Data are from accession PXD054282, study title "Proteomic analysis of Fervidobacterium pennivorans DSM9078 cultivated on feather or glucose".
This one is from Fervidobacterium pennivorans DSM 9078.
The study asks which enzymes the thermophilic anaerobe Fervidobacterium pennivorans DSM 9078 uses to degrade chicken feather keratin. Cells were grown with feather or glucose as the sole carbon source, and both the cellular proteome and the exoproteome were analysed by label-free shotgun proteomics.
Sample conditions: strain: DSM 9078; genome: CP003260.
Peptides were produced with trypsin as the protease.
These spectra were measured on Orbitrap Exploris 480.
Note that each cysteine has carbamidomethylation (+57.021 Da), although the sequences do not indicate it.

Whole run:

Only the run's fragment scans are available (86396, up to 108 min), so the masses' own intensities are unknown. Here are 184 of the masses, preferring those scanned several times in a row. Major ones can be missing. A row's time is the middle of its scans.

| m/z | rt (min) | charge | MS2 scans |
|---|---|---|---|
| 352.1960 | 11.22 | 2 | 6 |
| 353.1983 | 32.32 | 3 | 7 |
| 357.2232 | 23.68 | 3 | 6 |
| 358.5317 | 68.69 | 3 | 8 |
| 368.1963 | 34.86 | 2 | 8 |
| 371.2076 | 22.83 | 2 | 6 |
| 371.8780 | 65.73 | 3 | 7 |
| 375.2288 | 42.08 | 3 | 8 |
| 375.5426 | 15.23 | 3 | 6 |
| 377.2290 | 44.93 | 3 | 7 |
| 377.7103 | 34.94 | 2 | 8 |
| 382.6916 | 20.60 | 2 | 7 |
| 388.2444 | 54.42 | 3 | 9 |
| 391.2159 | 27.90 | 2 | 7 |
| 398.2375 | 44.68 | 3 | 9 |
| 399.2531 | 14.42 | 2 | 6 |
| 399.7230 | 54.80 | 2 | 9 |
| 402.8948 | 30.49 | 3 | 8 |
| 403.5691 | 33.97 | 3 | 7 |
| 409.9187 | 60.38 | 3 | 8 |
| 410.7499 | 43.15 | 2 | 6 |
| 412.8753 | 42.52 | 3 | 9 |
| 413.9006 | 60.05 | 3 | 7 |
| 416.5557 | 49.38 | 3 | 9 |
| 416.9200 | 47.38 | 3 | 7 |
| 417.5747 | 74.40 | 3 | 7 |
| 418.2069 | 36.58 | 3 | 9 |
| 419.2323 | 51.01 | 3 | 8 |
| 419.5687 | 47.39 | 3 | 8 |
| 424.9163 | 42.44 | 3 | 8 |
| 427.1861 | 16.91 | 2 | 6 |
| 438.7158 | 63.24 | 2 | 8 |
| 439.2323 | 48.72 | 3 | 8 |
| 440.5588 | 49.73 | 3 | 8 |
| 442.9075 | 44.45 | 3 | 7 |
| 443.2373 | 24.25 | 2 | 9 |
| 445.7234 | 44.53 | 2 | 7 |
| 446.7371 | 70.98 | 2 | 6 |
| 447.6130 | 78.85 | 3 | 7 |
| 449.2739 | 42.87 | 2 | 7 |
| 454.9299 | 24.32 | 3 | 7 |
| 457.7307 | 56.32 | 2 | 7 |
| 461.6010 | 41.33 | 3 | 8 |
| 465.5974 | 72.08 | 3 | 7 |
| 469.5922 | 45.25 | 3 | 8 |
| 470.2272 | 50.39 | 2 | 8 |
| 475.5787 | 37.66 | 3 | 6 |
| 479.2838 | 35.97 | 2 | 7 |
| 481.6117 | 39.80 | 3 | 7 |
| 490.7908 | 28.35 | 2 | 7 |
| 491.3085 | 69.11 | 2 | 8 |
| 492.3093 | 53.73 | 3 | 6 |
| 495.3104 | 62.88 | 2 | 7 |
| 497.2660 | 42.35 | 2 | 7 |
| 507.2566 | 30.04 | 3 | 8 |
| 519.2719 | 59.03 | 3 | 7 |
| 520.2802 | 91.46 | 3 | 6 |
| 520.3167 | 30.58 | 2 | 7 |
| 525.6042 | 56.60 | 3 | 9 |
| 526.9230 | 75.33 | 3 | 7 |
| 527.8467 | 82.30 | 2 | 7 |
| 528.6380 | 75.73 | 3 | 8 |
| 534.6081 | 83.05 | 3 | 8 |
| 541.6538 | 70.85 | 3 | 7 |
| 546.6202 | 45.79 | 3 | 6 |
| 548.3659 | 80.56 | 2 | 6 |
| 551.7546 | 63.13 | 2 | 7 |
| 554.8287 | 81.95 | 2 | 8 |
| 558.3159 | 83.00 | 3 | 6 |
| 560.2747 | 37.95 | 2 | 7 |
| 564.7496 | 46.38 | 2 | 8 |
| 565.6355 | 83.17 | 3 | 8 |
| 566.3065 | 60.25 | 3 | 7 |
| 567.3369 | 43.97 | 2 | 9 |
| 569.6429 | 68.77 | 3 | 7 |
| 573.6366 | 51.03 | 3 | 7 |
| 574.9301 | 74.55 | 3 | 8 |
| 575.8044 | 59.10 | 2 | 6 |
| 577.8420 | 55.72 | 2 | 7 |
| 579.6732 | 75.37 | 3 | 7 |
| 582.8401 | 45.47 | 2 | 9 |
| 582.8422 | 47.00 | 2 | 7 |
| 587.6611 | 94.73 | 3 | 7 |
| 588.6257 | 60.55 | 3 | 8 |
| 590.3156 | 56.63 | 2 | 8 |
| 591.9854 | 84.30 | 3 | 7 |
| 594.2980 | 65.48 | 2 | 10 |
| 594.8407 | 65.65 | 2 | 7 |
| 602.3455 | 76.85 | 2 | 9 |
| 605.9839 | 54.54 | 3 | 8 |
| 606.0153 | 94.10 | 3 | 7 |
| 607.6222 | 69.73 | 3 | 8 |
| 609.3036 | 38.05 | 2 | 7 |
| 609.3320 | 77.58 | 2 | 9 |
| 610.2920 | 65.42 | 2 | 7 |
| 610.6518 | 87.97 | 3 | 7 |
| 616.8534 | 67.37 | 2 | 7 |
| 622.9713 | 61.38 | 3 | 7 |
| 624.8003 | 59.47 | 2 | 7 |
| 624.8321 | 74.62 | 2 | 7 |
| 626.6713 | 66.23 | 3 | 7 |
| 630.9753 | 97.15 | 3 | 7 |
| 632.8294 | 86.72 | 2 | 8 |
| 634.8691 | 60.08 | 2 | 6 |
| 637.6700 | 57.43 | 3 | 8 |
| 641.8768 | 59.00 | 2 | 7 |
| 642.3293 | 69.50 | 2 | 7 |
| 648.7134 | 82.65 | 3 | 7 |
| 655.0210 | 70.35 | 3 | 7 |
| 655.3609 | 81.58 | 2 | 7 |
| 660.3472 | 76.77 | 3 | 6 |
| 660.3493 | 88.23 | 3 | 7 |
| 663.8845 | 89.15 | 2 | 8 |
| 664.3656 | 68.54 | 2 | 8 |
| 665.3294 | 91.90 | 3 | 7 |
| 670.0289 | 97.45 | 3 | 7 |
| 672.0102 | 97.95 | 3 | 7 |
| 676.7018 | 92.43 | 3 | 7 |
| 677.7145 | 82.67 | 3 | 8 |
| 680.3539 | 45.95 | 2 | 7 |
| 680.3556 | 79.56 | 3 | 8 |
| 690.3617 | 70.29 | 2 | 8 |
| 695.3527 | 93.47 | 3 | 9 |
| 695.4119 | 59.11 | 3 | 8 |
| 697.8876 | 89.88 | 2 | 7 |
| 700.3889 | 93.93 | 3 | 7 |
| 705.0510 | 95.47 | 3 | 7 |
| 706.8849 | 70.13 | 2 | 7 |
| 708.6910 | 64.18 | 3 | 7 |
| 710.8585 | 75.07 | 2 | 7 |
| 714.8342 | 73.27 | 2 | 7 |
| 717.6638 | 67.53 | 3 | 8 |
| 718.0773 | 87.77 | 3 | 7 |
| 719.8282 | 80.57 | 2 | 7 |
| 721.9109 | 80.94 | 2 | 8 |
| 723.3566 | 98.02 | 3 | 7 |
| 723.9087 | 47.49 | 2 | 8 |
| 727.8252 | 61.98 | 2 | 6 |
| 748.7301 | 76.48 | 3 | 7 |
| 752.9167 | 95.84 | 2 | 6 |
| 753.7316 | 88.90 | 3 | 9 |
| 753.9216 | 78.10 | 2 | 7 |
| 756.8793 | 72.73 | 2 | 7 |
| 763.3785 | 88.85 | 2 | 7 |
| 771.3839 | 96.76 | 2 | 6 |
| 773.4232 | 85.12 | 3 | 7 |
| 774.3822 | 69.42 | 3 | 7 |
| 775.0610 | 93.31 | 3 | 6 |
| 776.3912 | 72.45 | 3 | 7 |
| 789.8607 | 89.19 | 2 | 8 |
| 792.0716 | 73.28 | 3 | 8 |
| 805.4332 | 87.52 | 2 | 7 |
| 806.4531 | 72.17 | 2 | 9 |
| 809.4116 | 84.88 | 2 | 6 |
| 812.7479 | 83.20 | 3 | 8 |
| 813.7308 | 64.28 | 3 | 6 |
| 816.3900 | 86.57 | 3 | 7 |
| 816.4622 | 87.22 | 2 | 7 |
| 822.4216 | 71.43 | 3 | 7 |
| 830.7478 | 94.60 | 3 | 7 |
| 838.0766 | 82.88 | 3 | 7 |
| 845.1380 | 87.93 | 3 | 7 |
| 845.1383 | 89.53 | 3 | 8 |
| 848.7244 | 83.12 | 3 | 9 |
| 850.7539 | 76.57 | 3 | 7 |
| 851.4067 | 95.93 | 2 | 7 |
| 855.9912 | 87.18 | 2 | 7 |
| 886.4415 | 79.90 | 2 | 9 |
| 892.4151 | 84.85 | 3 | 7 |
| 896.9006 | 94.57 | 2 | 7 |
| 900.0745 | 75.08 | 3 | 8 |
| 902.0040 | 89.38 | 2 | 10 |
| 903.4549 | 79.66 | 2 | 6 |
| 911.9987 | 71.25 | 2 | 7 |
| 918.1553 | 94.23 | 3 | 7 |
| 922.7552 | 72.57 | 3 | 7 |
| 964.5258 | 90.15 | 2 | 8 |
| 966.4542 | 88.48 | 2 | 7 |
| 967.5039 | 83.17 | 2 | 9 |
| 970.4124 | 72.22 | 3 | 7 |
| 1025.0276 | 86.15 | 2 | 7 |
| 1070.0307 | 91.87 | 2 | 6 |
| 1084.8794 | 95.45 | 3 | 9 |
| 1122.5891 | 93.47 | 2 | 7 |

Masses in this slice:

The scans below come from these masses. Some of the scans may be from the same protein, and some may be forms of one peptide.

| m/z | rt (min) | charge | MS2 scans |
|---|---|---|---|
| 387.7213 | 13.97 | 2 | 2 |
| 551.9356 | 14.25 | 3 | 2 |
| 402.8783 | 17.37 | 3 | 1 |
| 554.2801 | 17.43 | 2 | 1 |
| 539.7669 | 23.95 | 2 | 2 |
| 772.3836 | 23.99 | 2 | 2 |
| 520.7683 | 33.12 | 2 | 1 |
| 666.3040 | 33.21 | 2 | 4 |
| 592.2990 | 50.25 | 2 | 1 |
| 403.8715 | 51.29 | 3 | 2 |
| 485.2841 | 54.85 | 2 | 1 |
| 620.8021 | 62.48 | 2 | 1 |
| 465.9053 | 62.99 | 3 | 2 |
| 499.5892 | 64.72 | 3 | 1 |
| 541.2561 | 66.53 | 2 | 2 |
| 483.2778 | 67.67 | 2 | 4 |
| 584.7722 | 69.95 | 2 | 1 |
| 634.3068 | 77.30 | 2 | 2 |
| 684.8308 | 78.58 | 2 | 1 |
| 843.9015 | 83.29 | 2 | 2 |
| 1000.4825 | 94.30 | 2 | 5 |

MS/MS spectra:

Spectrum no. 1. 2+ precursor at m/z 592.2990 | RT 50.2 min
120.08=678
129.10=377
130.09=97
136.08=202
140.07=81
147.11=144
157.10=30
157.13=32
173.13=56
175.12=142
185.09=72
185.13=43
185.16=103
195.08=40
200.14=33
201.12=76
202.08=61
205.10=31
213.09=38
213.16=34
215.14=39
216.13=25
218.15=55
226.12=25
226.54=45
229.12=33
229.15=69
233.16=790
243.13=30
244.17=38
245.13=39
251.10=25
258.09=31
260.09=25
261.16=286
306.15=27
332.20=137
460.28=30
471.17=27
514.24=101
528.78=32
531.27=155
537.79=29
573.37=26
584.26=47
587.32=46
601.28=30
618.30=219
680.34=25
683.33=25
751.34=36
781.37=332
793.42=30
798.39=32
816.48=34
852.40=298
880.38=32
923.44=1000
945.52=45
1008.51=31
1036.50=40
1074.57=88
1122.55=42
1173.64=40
First choice: FIAAYSPCVR, 0.99
Fragment ions: {"923.44": "y8", "233.16": "a2", "120.08": "imm. F", "781.37": "y6", "852.40": "y7", "261.16": "b2", "618.30": "y5", "136.08": "imm. Y", "531.27": "y4", "175.12": "y1", "332.20": "b3", "514.24": "y4-NH3", "185.09": "internal SP", "185.13": "internal IA", "157.13": "internal IA-CO", "258.09": "internal PC", "157.10": "internal SP-CO", "601.28": "y5-NH3", "306.15": "internal AAY", "251.10": "internal YS"}

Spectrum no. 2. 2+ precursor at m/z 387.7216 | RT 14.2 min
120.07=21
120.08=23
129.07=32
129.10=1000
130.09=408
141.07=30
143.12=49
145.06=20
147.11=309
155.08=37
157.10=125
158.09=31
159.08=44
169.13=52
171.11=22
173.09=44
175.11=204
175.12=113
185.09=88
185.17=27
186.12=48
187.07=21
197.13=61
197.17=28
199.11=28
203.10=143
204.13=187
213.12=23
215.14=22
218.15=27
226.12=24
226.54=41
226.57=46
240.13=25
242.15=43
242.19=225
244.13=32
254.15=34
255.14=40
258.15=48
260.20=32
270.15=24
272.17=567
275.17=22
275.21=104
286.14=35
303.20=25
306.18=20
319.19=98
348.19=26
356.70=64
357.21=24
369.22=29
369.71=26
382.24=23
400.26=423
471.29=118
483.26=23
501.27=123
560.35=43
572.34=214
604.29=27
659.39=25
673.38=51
First choice: TTTAPVGK, 0.99
Fragment ions: {"129.10": "y1-H2O", "400.26": "y4", "130.09": "y1-NH3", "147.11": "y1", "572.34": "y6", "175.11": "a2", "204.13": "y2", "203.10": "b2", "471.29": "y5", "185.09": "b2-H2O", "673.38": "y7", "186.12": "y2-H2O", "286.14": "b3-H2O", "254.15": "internal PVG", "303.20": "y3", "270.15": "internal TAP", "382.24": "y4-H2O"}

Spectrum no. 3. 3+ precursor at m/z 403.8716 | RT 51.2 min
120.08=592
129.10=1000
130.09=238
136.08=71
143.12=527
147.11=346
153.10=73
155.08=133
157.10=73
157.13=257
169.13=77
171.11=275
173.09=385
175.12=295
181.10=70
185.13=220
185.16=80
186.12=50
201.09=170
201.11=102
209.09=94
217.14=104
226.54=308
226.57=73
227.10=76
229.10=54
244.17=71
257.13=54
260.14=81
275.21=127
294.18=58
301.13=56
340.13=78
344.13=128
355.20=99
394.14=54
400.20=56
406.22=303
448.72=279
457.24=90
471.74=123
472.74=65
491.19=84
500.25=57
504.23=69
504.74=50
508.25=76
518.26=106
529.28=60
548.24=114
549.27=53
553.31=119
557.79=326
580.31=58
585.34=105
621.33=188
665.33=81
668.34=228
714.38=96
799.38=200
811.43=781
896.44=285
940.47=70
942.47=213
First choice: IAEPMDFMKK, 0.99
Fragment ions: {"129.10": "y1-H2O", "120.08": "imm. F", "147.11": "y1", "896.44": "y7", "448.72": "y7(2+)", "157.13": "a2", "130.09": "y1-NH3", "668.34": "y5", "185.13": "b2", "799.38": "y6", "344.13": "internal PMD", "275.21": "y2", "553.31": "y4", "491.19": "internal PMDF", "504.23": "y8-H2O(2+)", "400.20": "y6(2+)", "394.14": "internal MDF"}

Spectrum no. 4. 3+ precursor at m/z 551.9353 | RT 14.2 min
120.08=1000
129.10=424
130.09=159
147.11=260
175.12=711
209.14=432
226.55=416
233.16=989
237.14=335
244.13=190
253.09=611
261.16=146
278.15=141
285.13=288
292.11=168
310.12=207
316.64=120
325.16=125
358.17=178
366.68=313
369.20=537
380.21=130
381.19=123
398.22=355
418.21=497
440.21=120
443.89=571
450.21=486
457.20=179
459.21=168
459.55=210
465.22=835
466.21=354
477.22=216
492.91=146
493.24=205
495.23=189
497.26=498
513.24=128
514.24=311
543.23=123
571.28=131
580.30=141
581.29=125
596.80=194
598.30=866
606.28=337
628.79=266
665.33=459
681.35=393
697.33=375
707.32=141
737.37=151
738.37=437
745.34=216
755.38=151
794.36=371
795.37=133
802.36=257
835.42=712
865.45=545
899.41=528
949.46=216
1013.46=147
First choice: LFHDKNPGM[Oxidation]TQGHR, 0.99
Fragment ions: {"120.08": "imm. F", "233.16": "a2", "598.30": "y5", "465.22": "y12(3+)", "835.42": "b7-NH3", "175.12": "y1", "253.09": "internal HD", "369.20": "y3", "899.41": "y8", "497.26": "y4", "418.21": "b7-NH3(2+)", "450.21": "y8(2+)", "665.33": "y12-CH4SO(2+)", "738.37": "b6-NH3", "681.35": "y6-CH4SO", "697.33": "y12(2+)", "398.22": "b3", "514.24": "y13(3+)", "285.13": "internal FH", "628.79": "y11(2+)", "802.36": "y7", "745.34": "y6", "949.46": "y9-CH4SO", "244.13": "internal DK", "495.23": "b4-H2O", "358.17": "internal DKN", "737.37": "b6-H2O", "755.38": "b6", "1013.46": "y9", "261.16": "b2", "571.28": "y10(2+)", "380.21": "b3-H2O", "513.24": "b4"}

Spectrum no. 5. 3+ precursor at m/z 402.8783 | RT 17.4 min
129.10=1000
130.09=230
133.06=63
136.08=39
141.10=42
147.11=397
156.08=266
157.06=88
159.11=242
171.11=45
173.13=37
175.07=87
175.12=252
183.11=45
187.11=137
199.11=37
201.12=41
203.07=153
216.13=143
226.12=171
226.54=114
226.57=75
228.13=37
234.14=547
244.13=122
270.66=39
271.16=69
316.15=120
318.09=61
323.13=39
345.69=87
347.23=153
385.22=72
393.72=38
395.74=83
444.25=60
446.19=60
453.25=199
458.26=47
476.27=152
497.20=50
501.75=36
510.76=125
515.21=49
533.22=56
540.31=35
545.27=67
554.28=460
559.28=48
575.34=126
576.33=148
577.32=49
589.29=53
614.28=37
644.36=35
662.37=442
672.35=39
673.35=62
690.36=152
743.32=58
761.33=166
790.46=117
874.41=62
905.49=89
First choice: VSDDKSVEISK, 0.99
Fragment ions: {"129.10": "y1-H2O", "234.14": "y2", "554.28": "y10(2+)", "662.37": "y6", "147.11": "y1", "159.11": "a2", "130.09": "y1-NH3", "453.25": "y8(2+)", "203.07": "internal SD", "347.23": "y3", "476.27": "y4", "216.13": "y2-H2O", "187.11": "b2", "575.34": "y5", "510.76": "y9(2+)", "244.13": "internal DK", "316.15": "internal SVE", "790.46": "y7", "905.49": "y8", "175.07": "internal SD-CO", "395.74": "y7(2+)", "545.27": "y10-H2O(2+)", "318.09": "internal SDD", "446.19": "internal SDDK", "444.25": "y8-H2O(2+)", "458.26": "y4-H2O", "183.11": "internal IS-H2O", "201.12": "internal IS", "173.13": "internal IS-CO", "614.28": "b6-H2O", "501.75": "y9-H2O(2+)", "644.36": "y6-H2O"}

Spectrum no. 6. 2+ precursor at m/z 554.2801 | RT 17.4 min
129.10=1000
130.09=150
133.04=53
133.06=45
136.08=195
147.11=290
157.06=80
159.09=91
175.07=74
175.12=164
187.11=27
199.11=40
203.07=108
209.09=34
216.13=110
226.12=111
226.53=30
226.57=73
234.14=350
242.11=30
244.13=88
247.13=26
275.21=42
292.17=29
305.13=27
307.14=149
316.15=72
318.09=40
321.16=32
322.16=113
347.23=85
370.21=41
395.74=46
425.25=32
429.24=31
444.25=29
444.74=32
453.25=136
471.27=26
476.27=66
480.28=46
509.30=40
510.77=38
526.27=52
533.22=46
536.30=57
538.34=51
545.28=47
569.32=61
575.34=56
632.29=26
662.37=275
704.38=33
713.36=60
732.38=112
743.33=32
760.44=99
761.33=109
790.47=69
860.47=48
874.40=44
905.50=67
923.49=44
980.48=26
Relative to scan 5, this peptide measures about 99.07 Da lighter. Recurring here: that scan's y4, y5, y6, y7, y7(2+), y8, y8(2+) and y9(2+).
First choice: SDDKSVEISK, 0.99
Fragment ions: {"129.10": "y1-H2O", "234.14": "y2", "147.11": "y1", "662.37": "y6", "130.09": "y1-NH3", "453.25": "y8(2+)", "216.13": "y2-H2O", "761.33": "b7", "203.07": "b2", "244.13": "internal DK", "347.23": "y3", "175.07": "a2", "316.15": "internal SVE", "790.47": "y7", "905.50": "y8", "476.27": "y4", "575.34": "y5", "545.28": "p-H2O(2+)", "395.74": "y7(2+)", "533.22": "b5", "318.09": "b3", "510.77": "y9(2+)", "743.33": "b7-H2O", "429.24": "internal SVEI", "444.25": "y8-H2O(2+)", "187.11": "internal SV", "632.29": "b6"}

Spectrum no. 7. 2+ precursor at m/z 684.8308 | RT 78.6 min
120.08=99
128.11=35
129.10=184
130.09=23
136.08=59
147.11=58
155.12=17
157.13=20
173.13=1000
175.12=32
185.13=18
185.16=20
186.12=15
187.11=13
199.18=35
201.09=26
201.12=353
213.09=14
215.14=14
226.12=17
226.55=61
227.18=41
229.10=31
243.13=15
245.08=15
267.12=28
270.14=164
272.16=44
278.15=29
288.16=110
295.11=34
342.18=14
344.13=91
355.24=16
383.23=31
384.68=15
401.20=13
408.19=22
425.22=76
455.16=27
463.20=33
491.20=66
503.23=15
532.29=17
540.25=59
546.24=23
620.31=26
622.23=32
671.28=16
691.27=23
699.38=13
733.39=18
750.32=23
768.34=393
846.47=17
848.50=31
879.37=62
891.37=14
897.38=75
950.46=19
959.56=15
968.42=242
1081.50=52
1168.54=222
First choice: TVSIAEPMDFMK, 0.99
Fragment ions: {"173.13": "a2", "768.34": "y6", "201.12": "b2", "968.42": "y8", "1168.54": "y10", "129.10": "y1-H2O", "270.14": "b3-H2O", "288.16": "b3", "120.08": "imm. F", "344.13": "internal PMD", "425.22": "y3", "897.38": "y7", "491.20": "internal PMDF", "879.37": "y7-H2O", "540.25": "y4", "147.11": "y1", "1081.50": "y9", "272.16": "internal SIA", "622.23": "internal PMDFM", "229.10": "internal PM", "278.15": "y2", "750.32": "y6-H2O", "130.09": "y1-NH3", "408.19": "y3-NH3", "157.13": "internal IA-CO", "185.13": "internal IA", "671.28": "y5", "384.68": "y6(2+)", "187.11": "internal VS"}

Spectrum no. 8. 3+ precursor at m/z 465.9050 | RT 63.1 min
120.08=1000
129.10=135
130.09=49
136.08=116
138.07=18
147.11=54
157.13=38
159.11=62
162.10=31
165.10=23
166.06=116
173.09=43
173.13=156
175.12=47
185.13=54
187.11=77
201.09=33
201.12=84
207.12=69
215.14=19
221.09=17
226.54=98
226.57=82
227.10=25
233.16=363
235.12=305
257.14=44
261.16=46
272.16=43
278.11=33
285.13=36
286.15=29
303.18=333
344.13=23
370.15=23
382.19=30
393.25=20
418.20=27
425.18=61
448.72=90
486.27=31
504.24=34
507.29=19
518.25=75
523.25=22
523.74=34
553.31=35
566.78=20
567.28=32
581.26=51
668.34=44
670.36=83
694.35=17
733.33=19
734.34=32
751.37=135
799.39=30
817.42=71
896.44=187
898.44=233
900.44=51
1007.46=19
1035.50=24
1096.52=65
Compared with scan 3, this peptide measures about 186.10 Da heavier. The peaks in common include that scan's y1, y4, y5, y6, y7 and y7(2+).
First choice: VSIAEPMDFMKK, 0.99
Fragment ions: {"120.08": "imm. F", "896.44": "y7", "129.10": "y1-H2O", "448.72": "y7(2+)", "187.11": "b2", "1096.52": "y9", "159.11": "a2", "147.11": "y1", "130.09": "y1-NH3", "668.34": "y5", "272.16": "internal SIA", "553.31": "y4", "504.24": "y8-H2O(2+)", "799.39": "y6", "344.13": "internal PMD", "1007.46": "y8-H2O"}

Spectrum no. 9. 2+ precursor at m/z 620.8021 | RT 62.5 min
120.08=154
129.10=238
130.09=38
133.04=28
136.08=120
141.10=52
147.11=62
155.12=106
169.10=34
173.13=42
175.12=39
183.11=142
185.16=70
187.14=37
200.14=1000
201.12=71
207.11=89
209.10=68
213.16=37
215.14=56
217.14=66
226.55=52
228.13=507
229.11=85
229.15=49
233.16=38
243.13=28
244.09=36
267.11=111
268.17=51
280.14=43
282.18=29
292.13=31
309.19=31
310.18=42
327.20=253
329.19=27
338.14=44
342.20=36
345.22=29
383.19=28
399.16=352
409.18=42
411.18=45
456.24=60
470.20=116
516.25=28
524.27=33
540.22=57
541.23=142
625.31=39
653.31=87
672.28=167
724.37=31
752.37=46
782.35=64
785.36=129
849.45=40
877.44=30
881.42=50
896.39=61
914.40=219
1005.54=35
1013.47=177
First choice: NLVEIMAAHEN, 0.99
Fragment ions: {"200.14": "a2", "228.13": "b2", "399.16": "y3", "327.20": "b3", "914.40": "y8", "1013.47": "y9", "672.28": "y6", "541.23": "y5", "785.36": "y7", "470.20": "y4", "267.11": "internal HE", "185.16": "internal LV-CO", "209.10": "internal AH", "896.39": "y8-H2O", "456.24": "b4", "215.14": "internal EI-CO", "411.18": "internal MAAH", "338.14": "internal AHE", "280.14": "internal AAH", "310.18": "b3-NH3", "409.18": "internal AAHE", "213.16": "internal LV", "342.20": "internal LVE", "244.09": "y2-H2O", "309.19": "b3-H2O", "243.13": "internal EI"}

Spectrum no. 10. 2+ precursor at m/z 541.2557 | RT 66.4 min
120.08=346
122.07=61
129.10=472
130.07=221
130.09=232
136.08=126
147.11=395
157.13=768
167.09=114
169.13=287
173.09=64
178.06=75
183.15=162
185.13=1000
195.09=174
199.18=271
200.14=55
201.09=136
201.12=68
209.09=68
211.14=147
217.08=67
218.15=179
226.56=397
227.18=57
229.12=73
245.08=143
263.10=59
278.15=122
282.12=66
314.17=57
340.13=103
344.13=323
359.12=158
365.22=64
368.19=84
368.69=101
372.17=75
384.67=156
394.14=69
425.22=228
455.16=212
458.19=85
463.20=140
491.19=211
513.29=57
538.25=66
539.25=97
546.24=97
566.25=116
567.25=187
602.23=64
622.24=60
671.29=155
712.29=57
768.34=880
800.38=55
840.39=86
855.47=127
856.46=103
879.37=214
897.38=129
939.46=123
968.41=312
Against scan 3, the neutral mass is about 128.10 Da lighter. The peaks in common include scan 3's b2 and y1. Shifted by that mass, divided by the ion's charge: that scan's y4 to 425.22 (y3 here), y6 to 671.29 (y5 here), y7 to 768.34 (y6 here), y7(2+) to 384.67 (y6(2+) here).
First choice: IAEPMDFMK, 0.99
Fragment ions: {"185.13": "b2", "768.34": "y6", "157.13": "a2", "129.10": "y1-H2O", "147.11": "y1", "120.08": "imm. F", "344.13": "internal PMD", "968.41": "y8", "130.09": "y1-NH3", "425.22": "y3", "879.37": "y7-H2O", "384.67": "y6(2+)", "671.29": "y5", "201.09": "internal AE", "897.38": "y7", "278.15": "y2", "394.14": "internal MDF", "173.09": "internal AE-CO", "622.24": "internal PMDFM", "263.10": "internal DF", "314.17": "b3"}

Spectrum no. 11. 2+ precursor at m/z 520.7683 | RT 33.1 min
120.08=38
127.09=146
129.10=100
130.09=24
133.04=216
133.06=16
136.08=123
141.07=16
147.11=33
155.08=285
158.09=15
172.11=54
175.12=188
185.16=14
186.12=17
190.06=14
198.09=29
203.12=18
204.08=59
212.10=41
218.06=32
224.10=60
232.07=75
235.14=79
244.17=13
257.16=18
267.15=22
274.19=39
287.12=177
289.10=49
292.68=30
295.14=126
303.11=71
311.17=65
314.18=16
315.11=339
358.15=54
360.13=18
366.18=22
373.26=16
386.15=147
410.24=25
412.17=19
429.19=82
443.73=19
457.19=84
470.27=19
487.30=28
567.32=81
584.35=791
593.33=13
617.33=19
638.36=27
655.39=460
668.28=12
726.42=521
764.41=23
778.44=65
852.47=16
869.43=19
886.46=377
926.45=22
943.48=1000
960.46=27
First choice: PGCAAPNVVR, 0.99
Fragment ions: {"943.48": "y9", "584.35": "y5", "726.42": "y7", "655.39": "y6", "886.46": "y8", "315.11": "b3", "155.08": "b2", "133.04": "imm. C(cam)", "175.12": "y1", "287.12": "a3", "386.15": "b4", "127.09": "a2", "457.19": "b5", "429.19": "a5", "567.32": "y5-NH3", "232.07": "internal CA", "303.11": "internal CAA", "311.17": "internal PNV", "204.08": "internal CA-CO", "358.15": "a4", "289.10": "internal GCA", "212.10": "internal PN", "274.19": "y2", "218.06": "internal GC", "292.68": "y5(2+)", "487.30": "y4", "638.36": "y6-NH3", "410.24": "internal PNVV", "926.45": "y9-NH3", "470.27": "y4-NH3", "869.43": "y8-NH3", "443.73": "y8(2+)", "360.13": "internal GCAA", "257.16": "y2-NH3", "158.09": "y1-NH3", "190.06": "internal GC-CO", "668.28": "b7"}

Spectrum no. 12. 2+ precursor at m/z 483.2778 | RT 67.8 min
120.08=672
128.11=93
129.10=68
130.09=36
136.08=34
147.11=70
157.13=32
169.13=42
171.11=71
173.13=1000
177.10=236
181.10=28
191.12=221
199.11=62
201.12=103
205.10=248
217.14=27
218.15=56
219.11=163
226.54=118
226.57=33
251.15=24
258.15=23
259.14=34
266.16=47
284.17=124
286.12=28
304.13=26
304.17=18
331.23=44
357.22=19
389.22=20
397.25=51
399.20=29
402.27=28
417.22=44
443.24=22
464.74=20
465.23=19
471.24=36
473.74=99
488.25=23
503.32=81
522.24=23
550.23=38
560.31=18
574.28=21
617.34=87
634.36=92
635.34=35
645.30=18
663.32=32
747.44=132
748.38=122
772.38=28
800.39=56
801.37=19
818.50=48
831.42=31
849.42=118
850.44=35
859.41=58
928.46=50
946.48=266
First choice: FALMTAIAK, 0.99
Fragment ions: {"120.08": "imm. F", "191.12": "a2", "219.11": "b2", "747.44": "y7", "201.12": "y2-NH3", "634.36": "y6", "503.32": "y5", "147.11": "y1", "129.10": "y1-H2O", "218.15": "y2", "417.22": "internal ALMT", "331.23": "y3", "130.09": "y1-NH3", "286.12": "internal MTA-H2O", "402.27": "y4", "304.13": "internal MTA"}
Looks chimeric with: SIGFVPTMGYLHK [z=3] - b3 258.15, y2 284.17, y3 397.25, y5 617.34, y6 748.38, y7 849.42, y8 946.48

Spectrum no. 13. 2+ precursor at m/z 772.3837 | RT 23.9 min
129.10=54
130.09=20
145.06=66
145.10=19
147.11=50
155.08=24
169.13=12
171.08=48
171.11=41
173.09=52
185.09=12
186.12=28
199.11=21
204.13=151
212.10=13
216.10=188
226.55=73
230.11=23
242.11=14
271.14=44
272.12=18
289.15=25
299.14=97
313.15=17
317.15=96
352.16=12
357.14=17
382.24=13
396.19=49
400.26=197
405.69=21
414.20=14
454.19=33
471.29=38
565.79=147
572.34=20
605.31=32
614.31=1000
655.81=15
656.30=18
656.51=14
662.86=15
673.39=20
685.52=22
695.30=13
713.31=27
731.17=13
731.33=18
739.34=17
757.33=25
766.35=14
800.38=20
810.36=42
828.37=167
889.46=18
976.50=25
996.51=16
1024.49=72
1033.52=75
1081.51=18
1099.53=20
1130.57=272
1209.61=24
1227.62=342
Relative to scan 2, the neutral mass is about 769.32 Da heavier. Shared peaks include scan 2's y1, y2, y4, y5, y6 and y7.
First choice: SGATPPGSDTTTAPVGK, 0.99
Fragment ions: {"614.31": "y13(2+)", "1227.62": "y13", "1130.57": "y12", "400.26": "y4", "216.10": "b3", "204.13": "y2", "565.79": "y12(2+)", "299.14": "b4-H2O", "317.15": "b4", "1033.52": "y11", "145.06": "b2", "129.10": "y1-H2O", "173.09": "internal AT", "147.11": "y1", "396.19": "b5-H2O", "171.11": "internal TP-CO", "471.29": "y5", "454.19": "internal PPGSD", "605.31": "y13-H2O(2+)", "186.12": "y2-H2O", "976.50": "y10", "289.15": "a4", "155.08": "internal PG", "1209.61": "y13-H2O", "230.11": "internal GAT", "199.11": "internal TP", "572.34": "y6", "130.09": "y1-NH3", "673.39": "y7", "145.10": "internal AT-CO", "889.46": "y9", "357.14": "internal PGSD", "414.20": "b5", "242.11": "internal PGS", "212.10": "internal GAT-H2O", "382.24": "y4-H2O"}

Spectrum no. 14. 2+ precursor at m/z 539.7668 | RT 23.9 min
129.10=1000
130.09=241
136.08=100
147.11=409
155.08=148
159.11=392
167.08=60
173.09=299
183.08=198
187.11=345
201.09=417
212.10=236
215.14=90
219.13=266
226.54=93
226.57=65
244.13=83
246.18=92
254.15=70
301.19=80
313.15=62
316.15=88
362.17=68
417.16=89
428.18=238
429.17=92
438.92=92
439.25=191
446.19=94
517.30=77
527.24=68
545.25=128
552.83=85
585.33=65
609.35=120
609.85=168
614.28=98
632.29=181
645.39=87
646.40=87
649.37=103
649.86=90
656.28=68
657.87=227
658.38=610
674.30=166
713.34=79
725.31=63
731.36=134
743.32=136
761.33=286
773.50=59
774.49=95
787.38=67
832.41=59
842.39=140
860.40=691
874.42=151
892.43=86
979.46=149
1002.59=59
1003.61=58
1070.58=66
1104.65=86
First choice: VSDDKSVEIS, 0.99
Fragment ions: {"860.40": "b8", "159.11": "a2", "187.11": "b2", "219.13": "y2", "632.29": "b6", "874.42": "y8-H2O", "979.46": "y9", "842.39": "b8-H2O", "731.36": "b7", "545.25": "b5", "614.28": "b6-H2O", "446.19": "internal SDDK", "417.16": "b4", "316.15": "internal SVE", "892.43": "y8", "713.34": "b7-H2O", "527.24": "b5-H2O"}

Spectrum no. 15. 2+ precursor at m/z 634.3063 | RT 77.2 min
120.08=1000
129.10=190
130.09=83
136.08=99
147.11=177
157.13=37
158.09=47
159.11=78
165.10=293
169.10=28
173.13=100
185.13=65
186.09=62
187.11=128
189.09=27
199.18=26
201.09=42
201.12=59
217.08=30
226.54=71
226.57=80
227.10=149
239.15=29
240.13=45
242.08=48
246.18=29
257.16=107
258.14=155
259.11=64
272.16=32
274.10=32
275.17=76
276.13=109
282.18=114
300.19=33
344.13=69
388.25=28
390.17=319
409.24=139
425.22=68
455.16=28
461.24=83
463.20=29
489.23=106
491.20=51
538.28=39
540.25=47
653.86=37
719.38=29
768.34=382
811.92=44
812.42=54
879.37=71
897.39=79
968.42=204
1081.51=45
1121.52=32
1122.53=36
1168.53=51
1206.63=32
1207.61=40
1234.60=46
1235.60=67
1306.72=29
Relative to scan 7, the neutral mass is about 101.05 Da lighter. Shared peaks include scan 7's y1, y3, y4, y6, y7, y8, y9 and y10. Shifted by that mass: scan 7's b3 to 187.11 (b2 here).
First choice: VSIAEPMDFMK, 0.99
Fragment ions: {"120.08": "imm. F", "768.34": "y6", "968.42": "y8", "129.10": "y1-H2O", "147.11": "y1", "227.10": "internal EP", "187.11": "b2", "282.18": "b3-H2O", "173.13": "internal SI-CO", "130.09": "y1-NH3", "897.39": "y7", "159.11": "a2", "879.37": "y7-H2O", "344.13": "internal PMD", "425.22": "y3", "185.13": "internal IA", "201.12": "internal SI", "491.20": "internal PMDF", "1168.53": "y10", "540.25": "y4", "1081.51": "y9", "201.09": "internal AE", "157.13": "internal IA-CO", "300.19": "b3", "272.16": "internal SIA", "169.10": "b2-H2O"}

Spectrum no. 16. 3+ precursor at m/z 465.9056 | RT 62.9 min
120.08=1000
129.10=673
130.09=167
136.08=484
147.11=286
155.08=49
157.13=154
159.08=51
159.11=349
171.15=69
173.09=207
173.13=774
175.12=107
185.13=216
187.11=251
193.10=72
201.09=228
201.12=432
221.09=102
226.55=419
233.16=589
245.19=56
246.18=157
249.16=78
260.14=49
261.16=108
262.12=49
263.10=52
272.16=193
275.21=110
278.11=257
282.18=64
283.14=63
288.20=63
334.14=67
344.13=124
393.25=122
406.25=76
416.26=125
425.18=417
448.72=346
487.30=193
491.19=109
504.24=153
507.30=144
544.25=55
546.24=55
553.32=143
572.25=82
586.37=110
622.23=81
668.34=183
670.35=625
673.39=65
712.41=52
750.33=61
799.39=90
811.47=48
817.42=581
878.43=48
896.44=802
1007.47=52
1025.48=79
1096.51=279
Same precursor as scan 8 and at about the same time. The peaks in common include that scan's b2, y1, y4, y5, y6, y7, y7(2+) and y9.
First choice: VSIAEPMDFMKK, 0.99
Fragment ions: {"120.08": "imm. F", "896.44": "y7", "129.10": "y1-H2O", "159.11": "a2", "448.72": "y7(2+)", "147.11": "y1", "1096.51": "y9", "187.11": "b2", "272.16": "internal SIA", "668.34": "y5", "130.09": "y1-NH3", "504.24": "y8-H2O(2+)", "553.32": "y4", "344.13": "internal PMD", "275.21": "y2", "491.19": "internal PMDF", "799.39": "y6", "1025.48": "y8", "406.25": "y3", "282.18": "b3-H2O", "750.33": "internal PMDFMK", "1007.47": "y8-H2O", "878.43": "y7-H2O"}

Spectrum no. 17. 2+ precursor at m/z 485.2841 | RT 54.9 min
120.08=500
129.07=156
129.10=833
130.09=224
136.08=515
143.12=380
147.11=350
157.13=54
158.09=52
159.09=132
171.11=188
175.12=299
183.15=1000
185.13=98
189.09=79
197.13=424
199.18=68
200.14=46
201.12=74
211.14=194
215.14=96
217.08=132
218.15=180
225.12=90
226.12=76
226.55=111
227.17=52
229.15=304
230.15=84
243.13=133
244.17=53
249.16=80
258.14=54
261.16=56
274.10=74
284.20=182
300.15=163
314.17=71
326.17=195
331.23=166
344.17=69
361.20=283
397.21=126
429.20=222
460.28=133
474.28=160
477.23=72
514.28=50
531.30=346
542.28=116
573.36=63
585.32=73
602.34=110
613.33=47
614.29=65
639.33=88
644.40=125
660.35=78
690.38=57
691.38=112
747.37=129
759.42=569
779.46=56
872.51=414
First choice: PLN[Deamidated]AIELAK, 0.99
Fragment ions: {"183.15": "a2", "129.10": "y1-H2O", "759.42": "y7", "872.51": "y8", "147.11": "y1", "130.09": "y1-NH3", "429.20": "internal N[Deamidated]AIE", "326.17": "b3", "211.14": "b2", "218.15": "y2", "331.23": "y3", "300.15": "internal LN[Deamidated]A", "460.28": "y4", "397.21": "b4", "644.40": "y6", "639.33": "b6", "201.12": "y2-NH3", "314.17": "internal AIE", "573.36": "y5", "200.14": "y2-H2O"}

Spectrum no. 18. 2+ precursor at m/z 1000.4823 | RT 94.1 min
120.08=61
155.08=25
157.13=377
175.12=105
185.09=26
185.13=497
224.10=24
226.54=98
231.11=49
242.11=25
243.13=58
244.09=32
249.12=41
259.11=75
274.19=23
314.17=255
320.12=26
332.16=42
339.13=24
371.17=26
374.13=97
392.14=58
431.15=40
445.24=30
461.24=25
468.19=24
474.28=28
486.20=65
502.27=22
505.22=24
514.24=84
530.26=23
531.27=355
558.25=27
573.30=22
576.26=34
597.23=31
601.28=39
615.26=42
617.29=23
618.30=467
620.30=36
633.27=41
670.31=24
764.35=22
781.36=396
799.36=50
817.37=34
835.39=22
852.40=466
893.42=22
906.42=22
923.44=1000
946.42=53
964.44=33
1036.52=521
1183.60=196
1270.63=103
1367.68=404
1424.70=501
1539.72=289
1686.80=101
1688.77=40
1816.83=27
Against scan 1, the neutral mass is about 816.37 Da heavier. Recurring here: that scan's y1, y4, y5, y6, y7 and y8.
First choice: ALEFDGPSFIAAYSPCVR, 0.99
Fragment ions: {"923.44": "y8", "1036.52": "y9", "1424.70": "y13", "185.13": "b2", "618.30": "y5", "852.40": "y7", "1367.68": "y12", "781.36": "y6", "157.13": "a2", "531.27": "y4", "1539.72": "y14", "314.17": "b3", "1183.60": "y10", "175.12": "y1", "1270.63": "y11", "1686.80": "y15", "374.13": "internal EFD-H2O", "514.24": "y4-NH3", "120.08": "imm. F", "392.14": "internal EFD", "243.13": "internal LE", "946.42": "b9-H2O", "799.36": "b8-H2O", "332.16": "internal PSF", "601.28": "y5-NH3", "576.26": "b5", "817.37": "b8", "964.44": "b9", "445.24": "internal PSFI", "558.25": "b5-H2O", "320.12": "internal FDG", "185.09": "internal PS", "242.11": "internal GPS", "155.08": "internal GP", "461.24": "b4", "505.22": "internal LEFD", "224.10": "internal GPS-H2O", "274.19": "y2"}

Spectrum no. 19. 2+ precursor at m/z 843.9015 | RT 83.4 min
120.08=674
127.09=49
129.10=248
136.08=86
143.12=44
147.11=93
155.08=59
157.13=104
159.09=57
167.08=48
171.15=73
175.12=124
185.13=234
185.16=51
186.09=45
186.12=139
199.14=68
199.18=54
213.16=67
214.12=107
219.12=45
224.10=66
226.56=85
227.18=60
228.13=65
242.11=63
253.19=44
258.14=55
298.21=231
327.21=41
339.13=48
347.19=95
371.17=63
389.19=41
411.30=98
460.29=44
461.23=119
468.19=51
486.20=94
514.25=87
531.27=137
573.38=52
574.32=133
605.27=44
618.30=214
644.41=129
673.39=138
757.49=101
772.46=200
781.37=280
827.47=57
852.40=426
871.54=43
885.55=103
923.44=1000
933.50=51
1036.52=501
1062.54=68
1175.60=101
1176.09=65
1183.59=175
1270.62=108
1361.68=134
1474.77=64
Compared with scan 18, this peptide measures about 313.16 Da lighter. Recurring here: that scan's y4, y5, y6, y7, y8, y9, y10 and y11.
First choice: FDGPSFIAAYSPCVR, 0.99
Fragment ions: {"923.44": "y8", "120.08": "imm. F", "1036.52": "y9", "852.40": "y7", "781.37": "y6", "185.13": "internal IA", "618.30": "y5", "1183.59": "y10", "531.27": "y4", "175.12": "y1", "1270.62": "y11", "157.13": "internal IA-CO", "486.20": "b5-H2O", "514.25": "y4-NH3", "136.08": "imm. Y", "224.10": "internal GPS-H2O", "242.11": "internal GPS", "155.08": "internal GP", "127.09": "internal GP-CO"}

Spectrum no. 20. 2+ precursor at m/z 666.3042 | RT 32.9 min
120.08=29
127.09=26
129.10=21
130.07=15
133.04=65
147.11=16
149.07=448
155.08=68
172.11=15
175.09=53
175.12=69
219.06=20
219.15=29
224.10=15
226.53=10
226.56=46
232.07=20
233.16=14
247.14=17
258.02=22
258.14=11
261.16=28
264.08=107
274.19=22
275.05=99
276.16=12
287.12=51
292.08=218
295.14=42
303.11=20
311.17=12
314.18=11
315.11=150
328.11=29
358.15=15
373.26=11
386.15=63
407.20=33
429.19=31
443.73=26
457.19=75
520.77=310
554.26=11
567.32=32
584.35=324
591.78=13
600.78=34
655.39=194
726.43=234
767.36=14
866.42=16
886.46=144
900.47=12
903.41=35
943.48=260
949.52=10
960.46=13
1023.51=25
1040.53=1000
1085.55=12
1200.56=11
Against scan 11, this peptide measures about 291.07 Da heavier. Recurring here: that scan's y1, y2, y5, y6, y7, y8, y8(2+) and y9.
First choice: MCPGCAAPNVVR, 0.99
Fragment ions: {"1040.53": "y10", "584.35": "y5", "520.77": "y10(2+)", "943.48": "y9", "726.43": "y7", "292.08": "b2", "655.39": "y6", "315.11": "internal CPG", "886.46": "y8", "264.08": "a2", "457.19": "internal PGCAA", "175.12": "y1", "155.08": "internal PG", "133.04": "imm. C(cam)", "386.15": "internal PGCA", "600.78": "y11(2+)", "567.32": "y5-NH3", "127.09": "internal PG-CO", "443.73": "y8(2+)", "1023.51": "y10-NH3", "274.19": "y2", "232.07": "internal CA", "303.11": "internal CAA", "311.17": "internal PNV", "1200.56": "y11", "373.26": "y3"}

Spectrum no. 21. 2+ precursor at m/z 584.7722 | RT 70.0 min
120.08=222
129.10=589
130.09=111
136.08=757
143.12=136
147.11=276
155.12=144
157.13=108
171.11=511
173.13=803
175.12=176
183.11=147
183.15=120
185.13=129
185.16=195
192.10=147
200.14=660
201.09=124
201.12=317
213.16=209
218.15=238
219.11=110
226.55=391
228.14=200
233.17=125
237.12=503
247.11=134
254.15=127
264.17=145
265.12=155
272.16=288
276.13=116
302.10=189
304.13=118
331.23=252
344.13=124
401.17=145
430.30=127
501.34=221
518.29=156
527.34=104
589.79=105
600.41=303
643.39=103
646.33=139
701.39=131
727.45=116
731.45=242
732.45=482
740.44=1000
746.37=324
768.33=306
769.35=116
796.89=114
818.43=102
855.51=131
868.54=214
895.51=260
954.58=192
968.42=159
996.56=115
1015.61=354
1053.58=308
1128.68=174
First choice: SIAEPMDFMK, 0.25
Fragment ions: {"173.13": "a2", "129.10": "y1-H2O", "201.12": "b2", "272.16": "b3", "147.11": "y1", "120.08": "imm. F", "968.42": "y8", "183.11": "b2-H2O", "254.15": "b3-H2O", "130.09": "y1-NH3"}

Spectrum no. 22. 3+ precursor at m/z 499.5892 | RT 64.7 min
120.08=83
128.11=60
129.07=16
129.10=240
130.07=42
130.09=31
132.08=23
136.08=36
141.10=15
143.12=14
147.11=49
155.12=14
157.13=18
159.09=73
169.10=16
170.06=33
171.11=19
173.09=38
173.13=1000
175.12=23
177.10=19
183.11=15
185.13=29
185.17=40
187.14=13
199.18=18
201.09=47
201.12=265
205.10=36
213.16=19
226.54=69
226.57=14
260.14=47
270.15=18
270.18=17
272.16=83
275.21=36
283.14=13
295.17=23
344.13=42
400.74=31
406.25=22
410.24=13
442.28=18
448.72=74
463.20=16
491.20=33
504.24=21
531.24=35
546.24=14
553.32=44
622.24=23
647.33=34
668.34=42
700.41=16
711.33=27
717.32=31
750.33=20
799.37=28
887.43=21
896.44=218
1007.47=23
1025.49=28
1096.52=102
Relative to scan 16, this peptide measures about 101.05 Da heavier. Recurring here: that scan's y2, y3, y4, y5, y7, y7(2+), y8 and y9.
First choice: TVSIAEPMDFMKK, 0.99
Fragment ions: {"173.13": "a2", "201.12": "b2", "129.10": "y1-H2O", "896.44": "y7", "1096.52": "y9", "272.16": "internal SIA", "120.08": "imm. F", "448.72": "y7(2+)", "147.11": "y1", "201.09": "internal AE", "553.32": "y4", "668.34": "y5", "344.13": "internal PMD", "173.09": "internal AE-CO", "275.21": "y2", "491.20": "internal PMDF", "130.09": "y1-NH3", "185.13": "internal IA", "1025.49": "y8", "1007.47": "y8-H2O", "622.24": "internal PMDFM", "406.25": "y3", "504.24": "y8-H2O(2+)", "750.33": "internal PMDFMK", "157.13": "internal IA-CO", "270.15": "b3-H2O", "183.11": "b2-H2O"}

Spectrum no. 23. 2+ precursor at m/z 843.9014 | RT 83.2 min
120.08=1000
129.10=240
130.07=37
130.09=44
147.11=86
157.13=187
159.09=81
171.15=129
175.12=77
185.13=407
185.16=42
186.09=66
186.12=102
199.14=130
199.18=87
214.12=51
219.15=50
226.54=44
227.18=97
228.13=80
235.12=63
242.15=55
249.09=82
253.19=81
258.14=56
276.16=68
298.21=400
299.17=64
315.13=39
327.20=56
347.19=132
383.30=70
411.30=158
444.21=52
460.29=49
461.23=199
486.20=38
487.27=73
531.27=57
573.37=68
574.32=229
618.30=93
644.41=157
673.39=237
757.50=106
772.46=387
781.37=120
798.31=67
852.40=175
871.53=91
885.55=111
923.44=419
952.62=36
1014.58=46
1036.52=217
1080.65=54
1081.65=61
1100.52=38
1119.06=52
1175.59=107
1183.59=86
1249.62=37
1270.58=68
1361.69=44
Same precursor as scan 19 and at about the same time. Recurring here: that scan's y1, y4, y5, y6, y7, y8, y9 and y10.
First choice: FDGPSFIAAYSPCVR, 0.99
Fragment ions: {"120.08": "imm. F", "923.44": "y8", "1036.52": "y9", "852.40": "y7", "781.37": "y6", "618.30": "y5", "1183.59": "y10", "175.12": "y1", "531.27": "y4", "486.20": "b5-H2O"}

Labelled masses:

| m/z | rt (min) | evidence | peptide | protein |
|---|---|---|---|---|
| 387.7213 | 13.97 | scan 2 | TTTAPVGK | 2-oxoacid:ferredoxin oxidoreductase, beta subunit (H9UCP5) |
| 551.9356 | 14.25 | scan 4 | LFHDKNPGM[Oxidation]TQGHR | 2-oxoacid:ferredoxin oxidoreductase, beta subunit (H9UCP5) |
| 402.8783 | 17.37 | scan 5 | VSDDKSVEISK | 2-oxoacid:ferredoxin oxidoreductase, beta subunit (H9UCP5) |
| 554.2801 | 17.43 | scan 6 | SDDKSVEISK | 2-oxoacid:ferredoxin oxidoreductase, beta subunit (H9UCP5) |
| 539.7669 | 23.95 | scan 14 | VSDDKSVEIS | 2-oxoacid:ferredoxin oxidoreductase, beta subunit (H9UCP5) |
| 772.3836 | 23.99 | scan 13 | SGATPPGSDTTTAPVGK | 2-oxoacid:ferredoxin oxidoreductase, beta subunit (H9UCP5) |
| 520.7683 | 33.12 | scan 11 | PGCAAPNVVR | 2-oxoacid:ferredoxin oxidoreductase, beta subunit (H9UCP5) |
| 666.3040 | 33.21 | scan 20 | MCPGCAAPNVVR | 2-oxoacid:ferredoxin oxidoreductase, beta subunit (H9UCP5) |
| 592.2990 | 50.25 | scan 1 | FIAAYSPCVR | 2-oxoacid:ferredoxin oxidoreductase, beta subunit (H9UCP5) |
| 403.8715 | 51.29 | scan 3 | IAEPMDFMKK | 2-oxoacid:ferredoxin oxidoreductase, beta subunit (H9UCP5) |
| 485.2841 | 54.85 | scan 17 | PLN[Deamidated]AIELAK | 2-oxoacid:ferredoxin oxidoreductase, beta subunit (H9UCP5) |
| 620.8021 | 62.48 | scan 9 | NLVEIMAAHEN | 2-oxoacid:ferredoxin oxidoreductase, beta subunit (H9UCP5) |
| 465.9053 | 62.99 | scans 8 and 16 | VSIAEPMDFMKK | 2-oxoacid:ferredoxin oxidoreductase, beta subunit (H9UCP5) |
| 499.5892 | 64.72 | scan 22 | TVSIAEPMDFMKK | 2-oxoacid:ferredoxin oxidoreductase, beta subunit (H9UCP5) |
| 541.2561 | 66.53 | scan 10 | IAEPMDFMK | 2-oxoacid:ferredoxin oxidoreductase, beta subunit (H9UCP5) |
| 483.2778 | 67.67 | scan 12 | FALMTAIAK | 2-oxoacid:ferredoxin oxidoreductase, beta subunit (H9UCP5) |
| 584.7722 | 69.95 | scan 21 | SIAEPMDFMK (only a guess) | 2-oxoacid:ferredoxin oxidoreductase, beta subunit (H9UCP5), if the peptide is right |
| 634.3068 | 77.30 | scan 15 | VSIAEPMDFMK | 2-oxoacid:ferredoxin oxidoreductase, beta subunit (H9UCP5) |
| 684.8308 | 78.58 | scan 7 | TVSIAEPMDFMK | 2-oxoacid:ferredoxin oxidoreductase, beta subunit (H9UCP5) |
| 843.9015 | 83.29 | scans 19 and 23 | FDGPSFIAAYSPCVR | 2-oxoacid:ferredoxin oxidoreductase, beta subunit (H9UCP5) |
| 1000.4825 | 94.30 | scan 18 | ALEFDGPSFIAAYSPCVR | 2-oxoacid:ferredoxin oxidoreductase, beta subunit (H9UCP5) |

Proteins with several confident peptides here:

- Scans 1, 2, 3, 4, 5, 6, 7, 8, 9, 10, 11, 12, 13, 14, 15, 16, 17, 18, 19, 20, 22 and 23: 20 peptides of 2-oxoacid:ferredoxin oxidoreductase, beta subunit (Ferpe_1200, H9UCP5). These scans cover residues 2-45, 155-171, 182-192, 197-209, 213-230 and 234-244 of its 324 residues. Scan 21 may belong here too.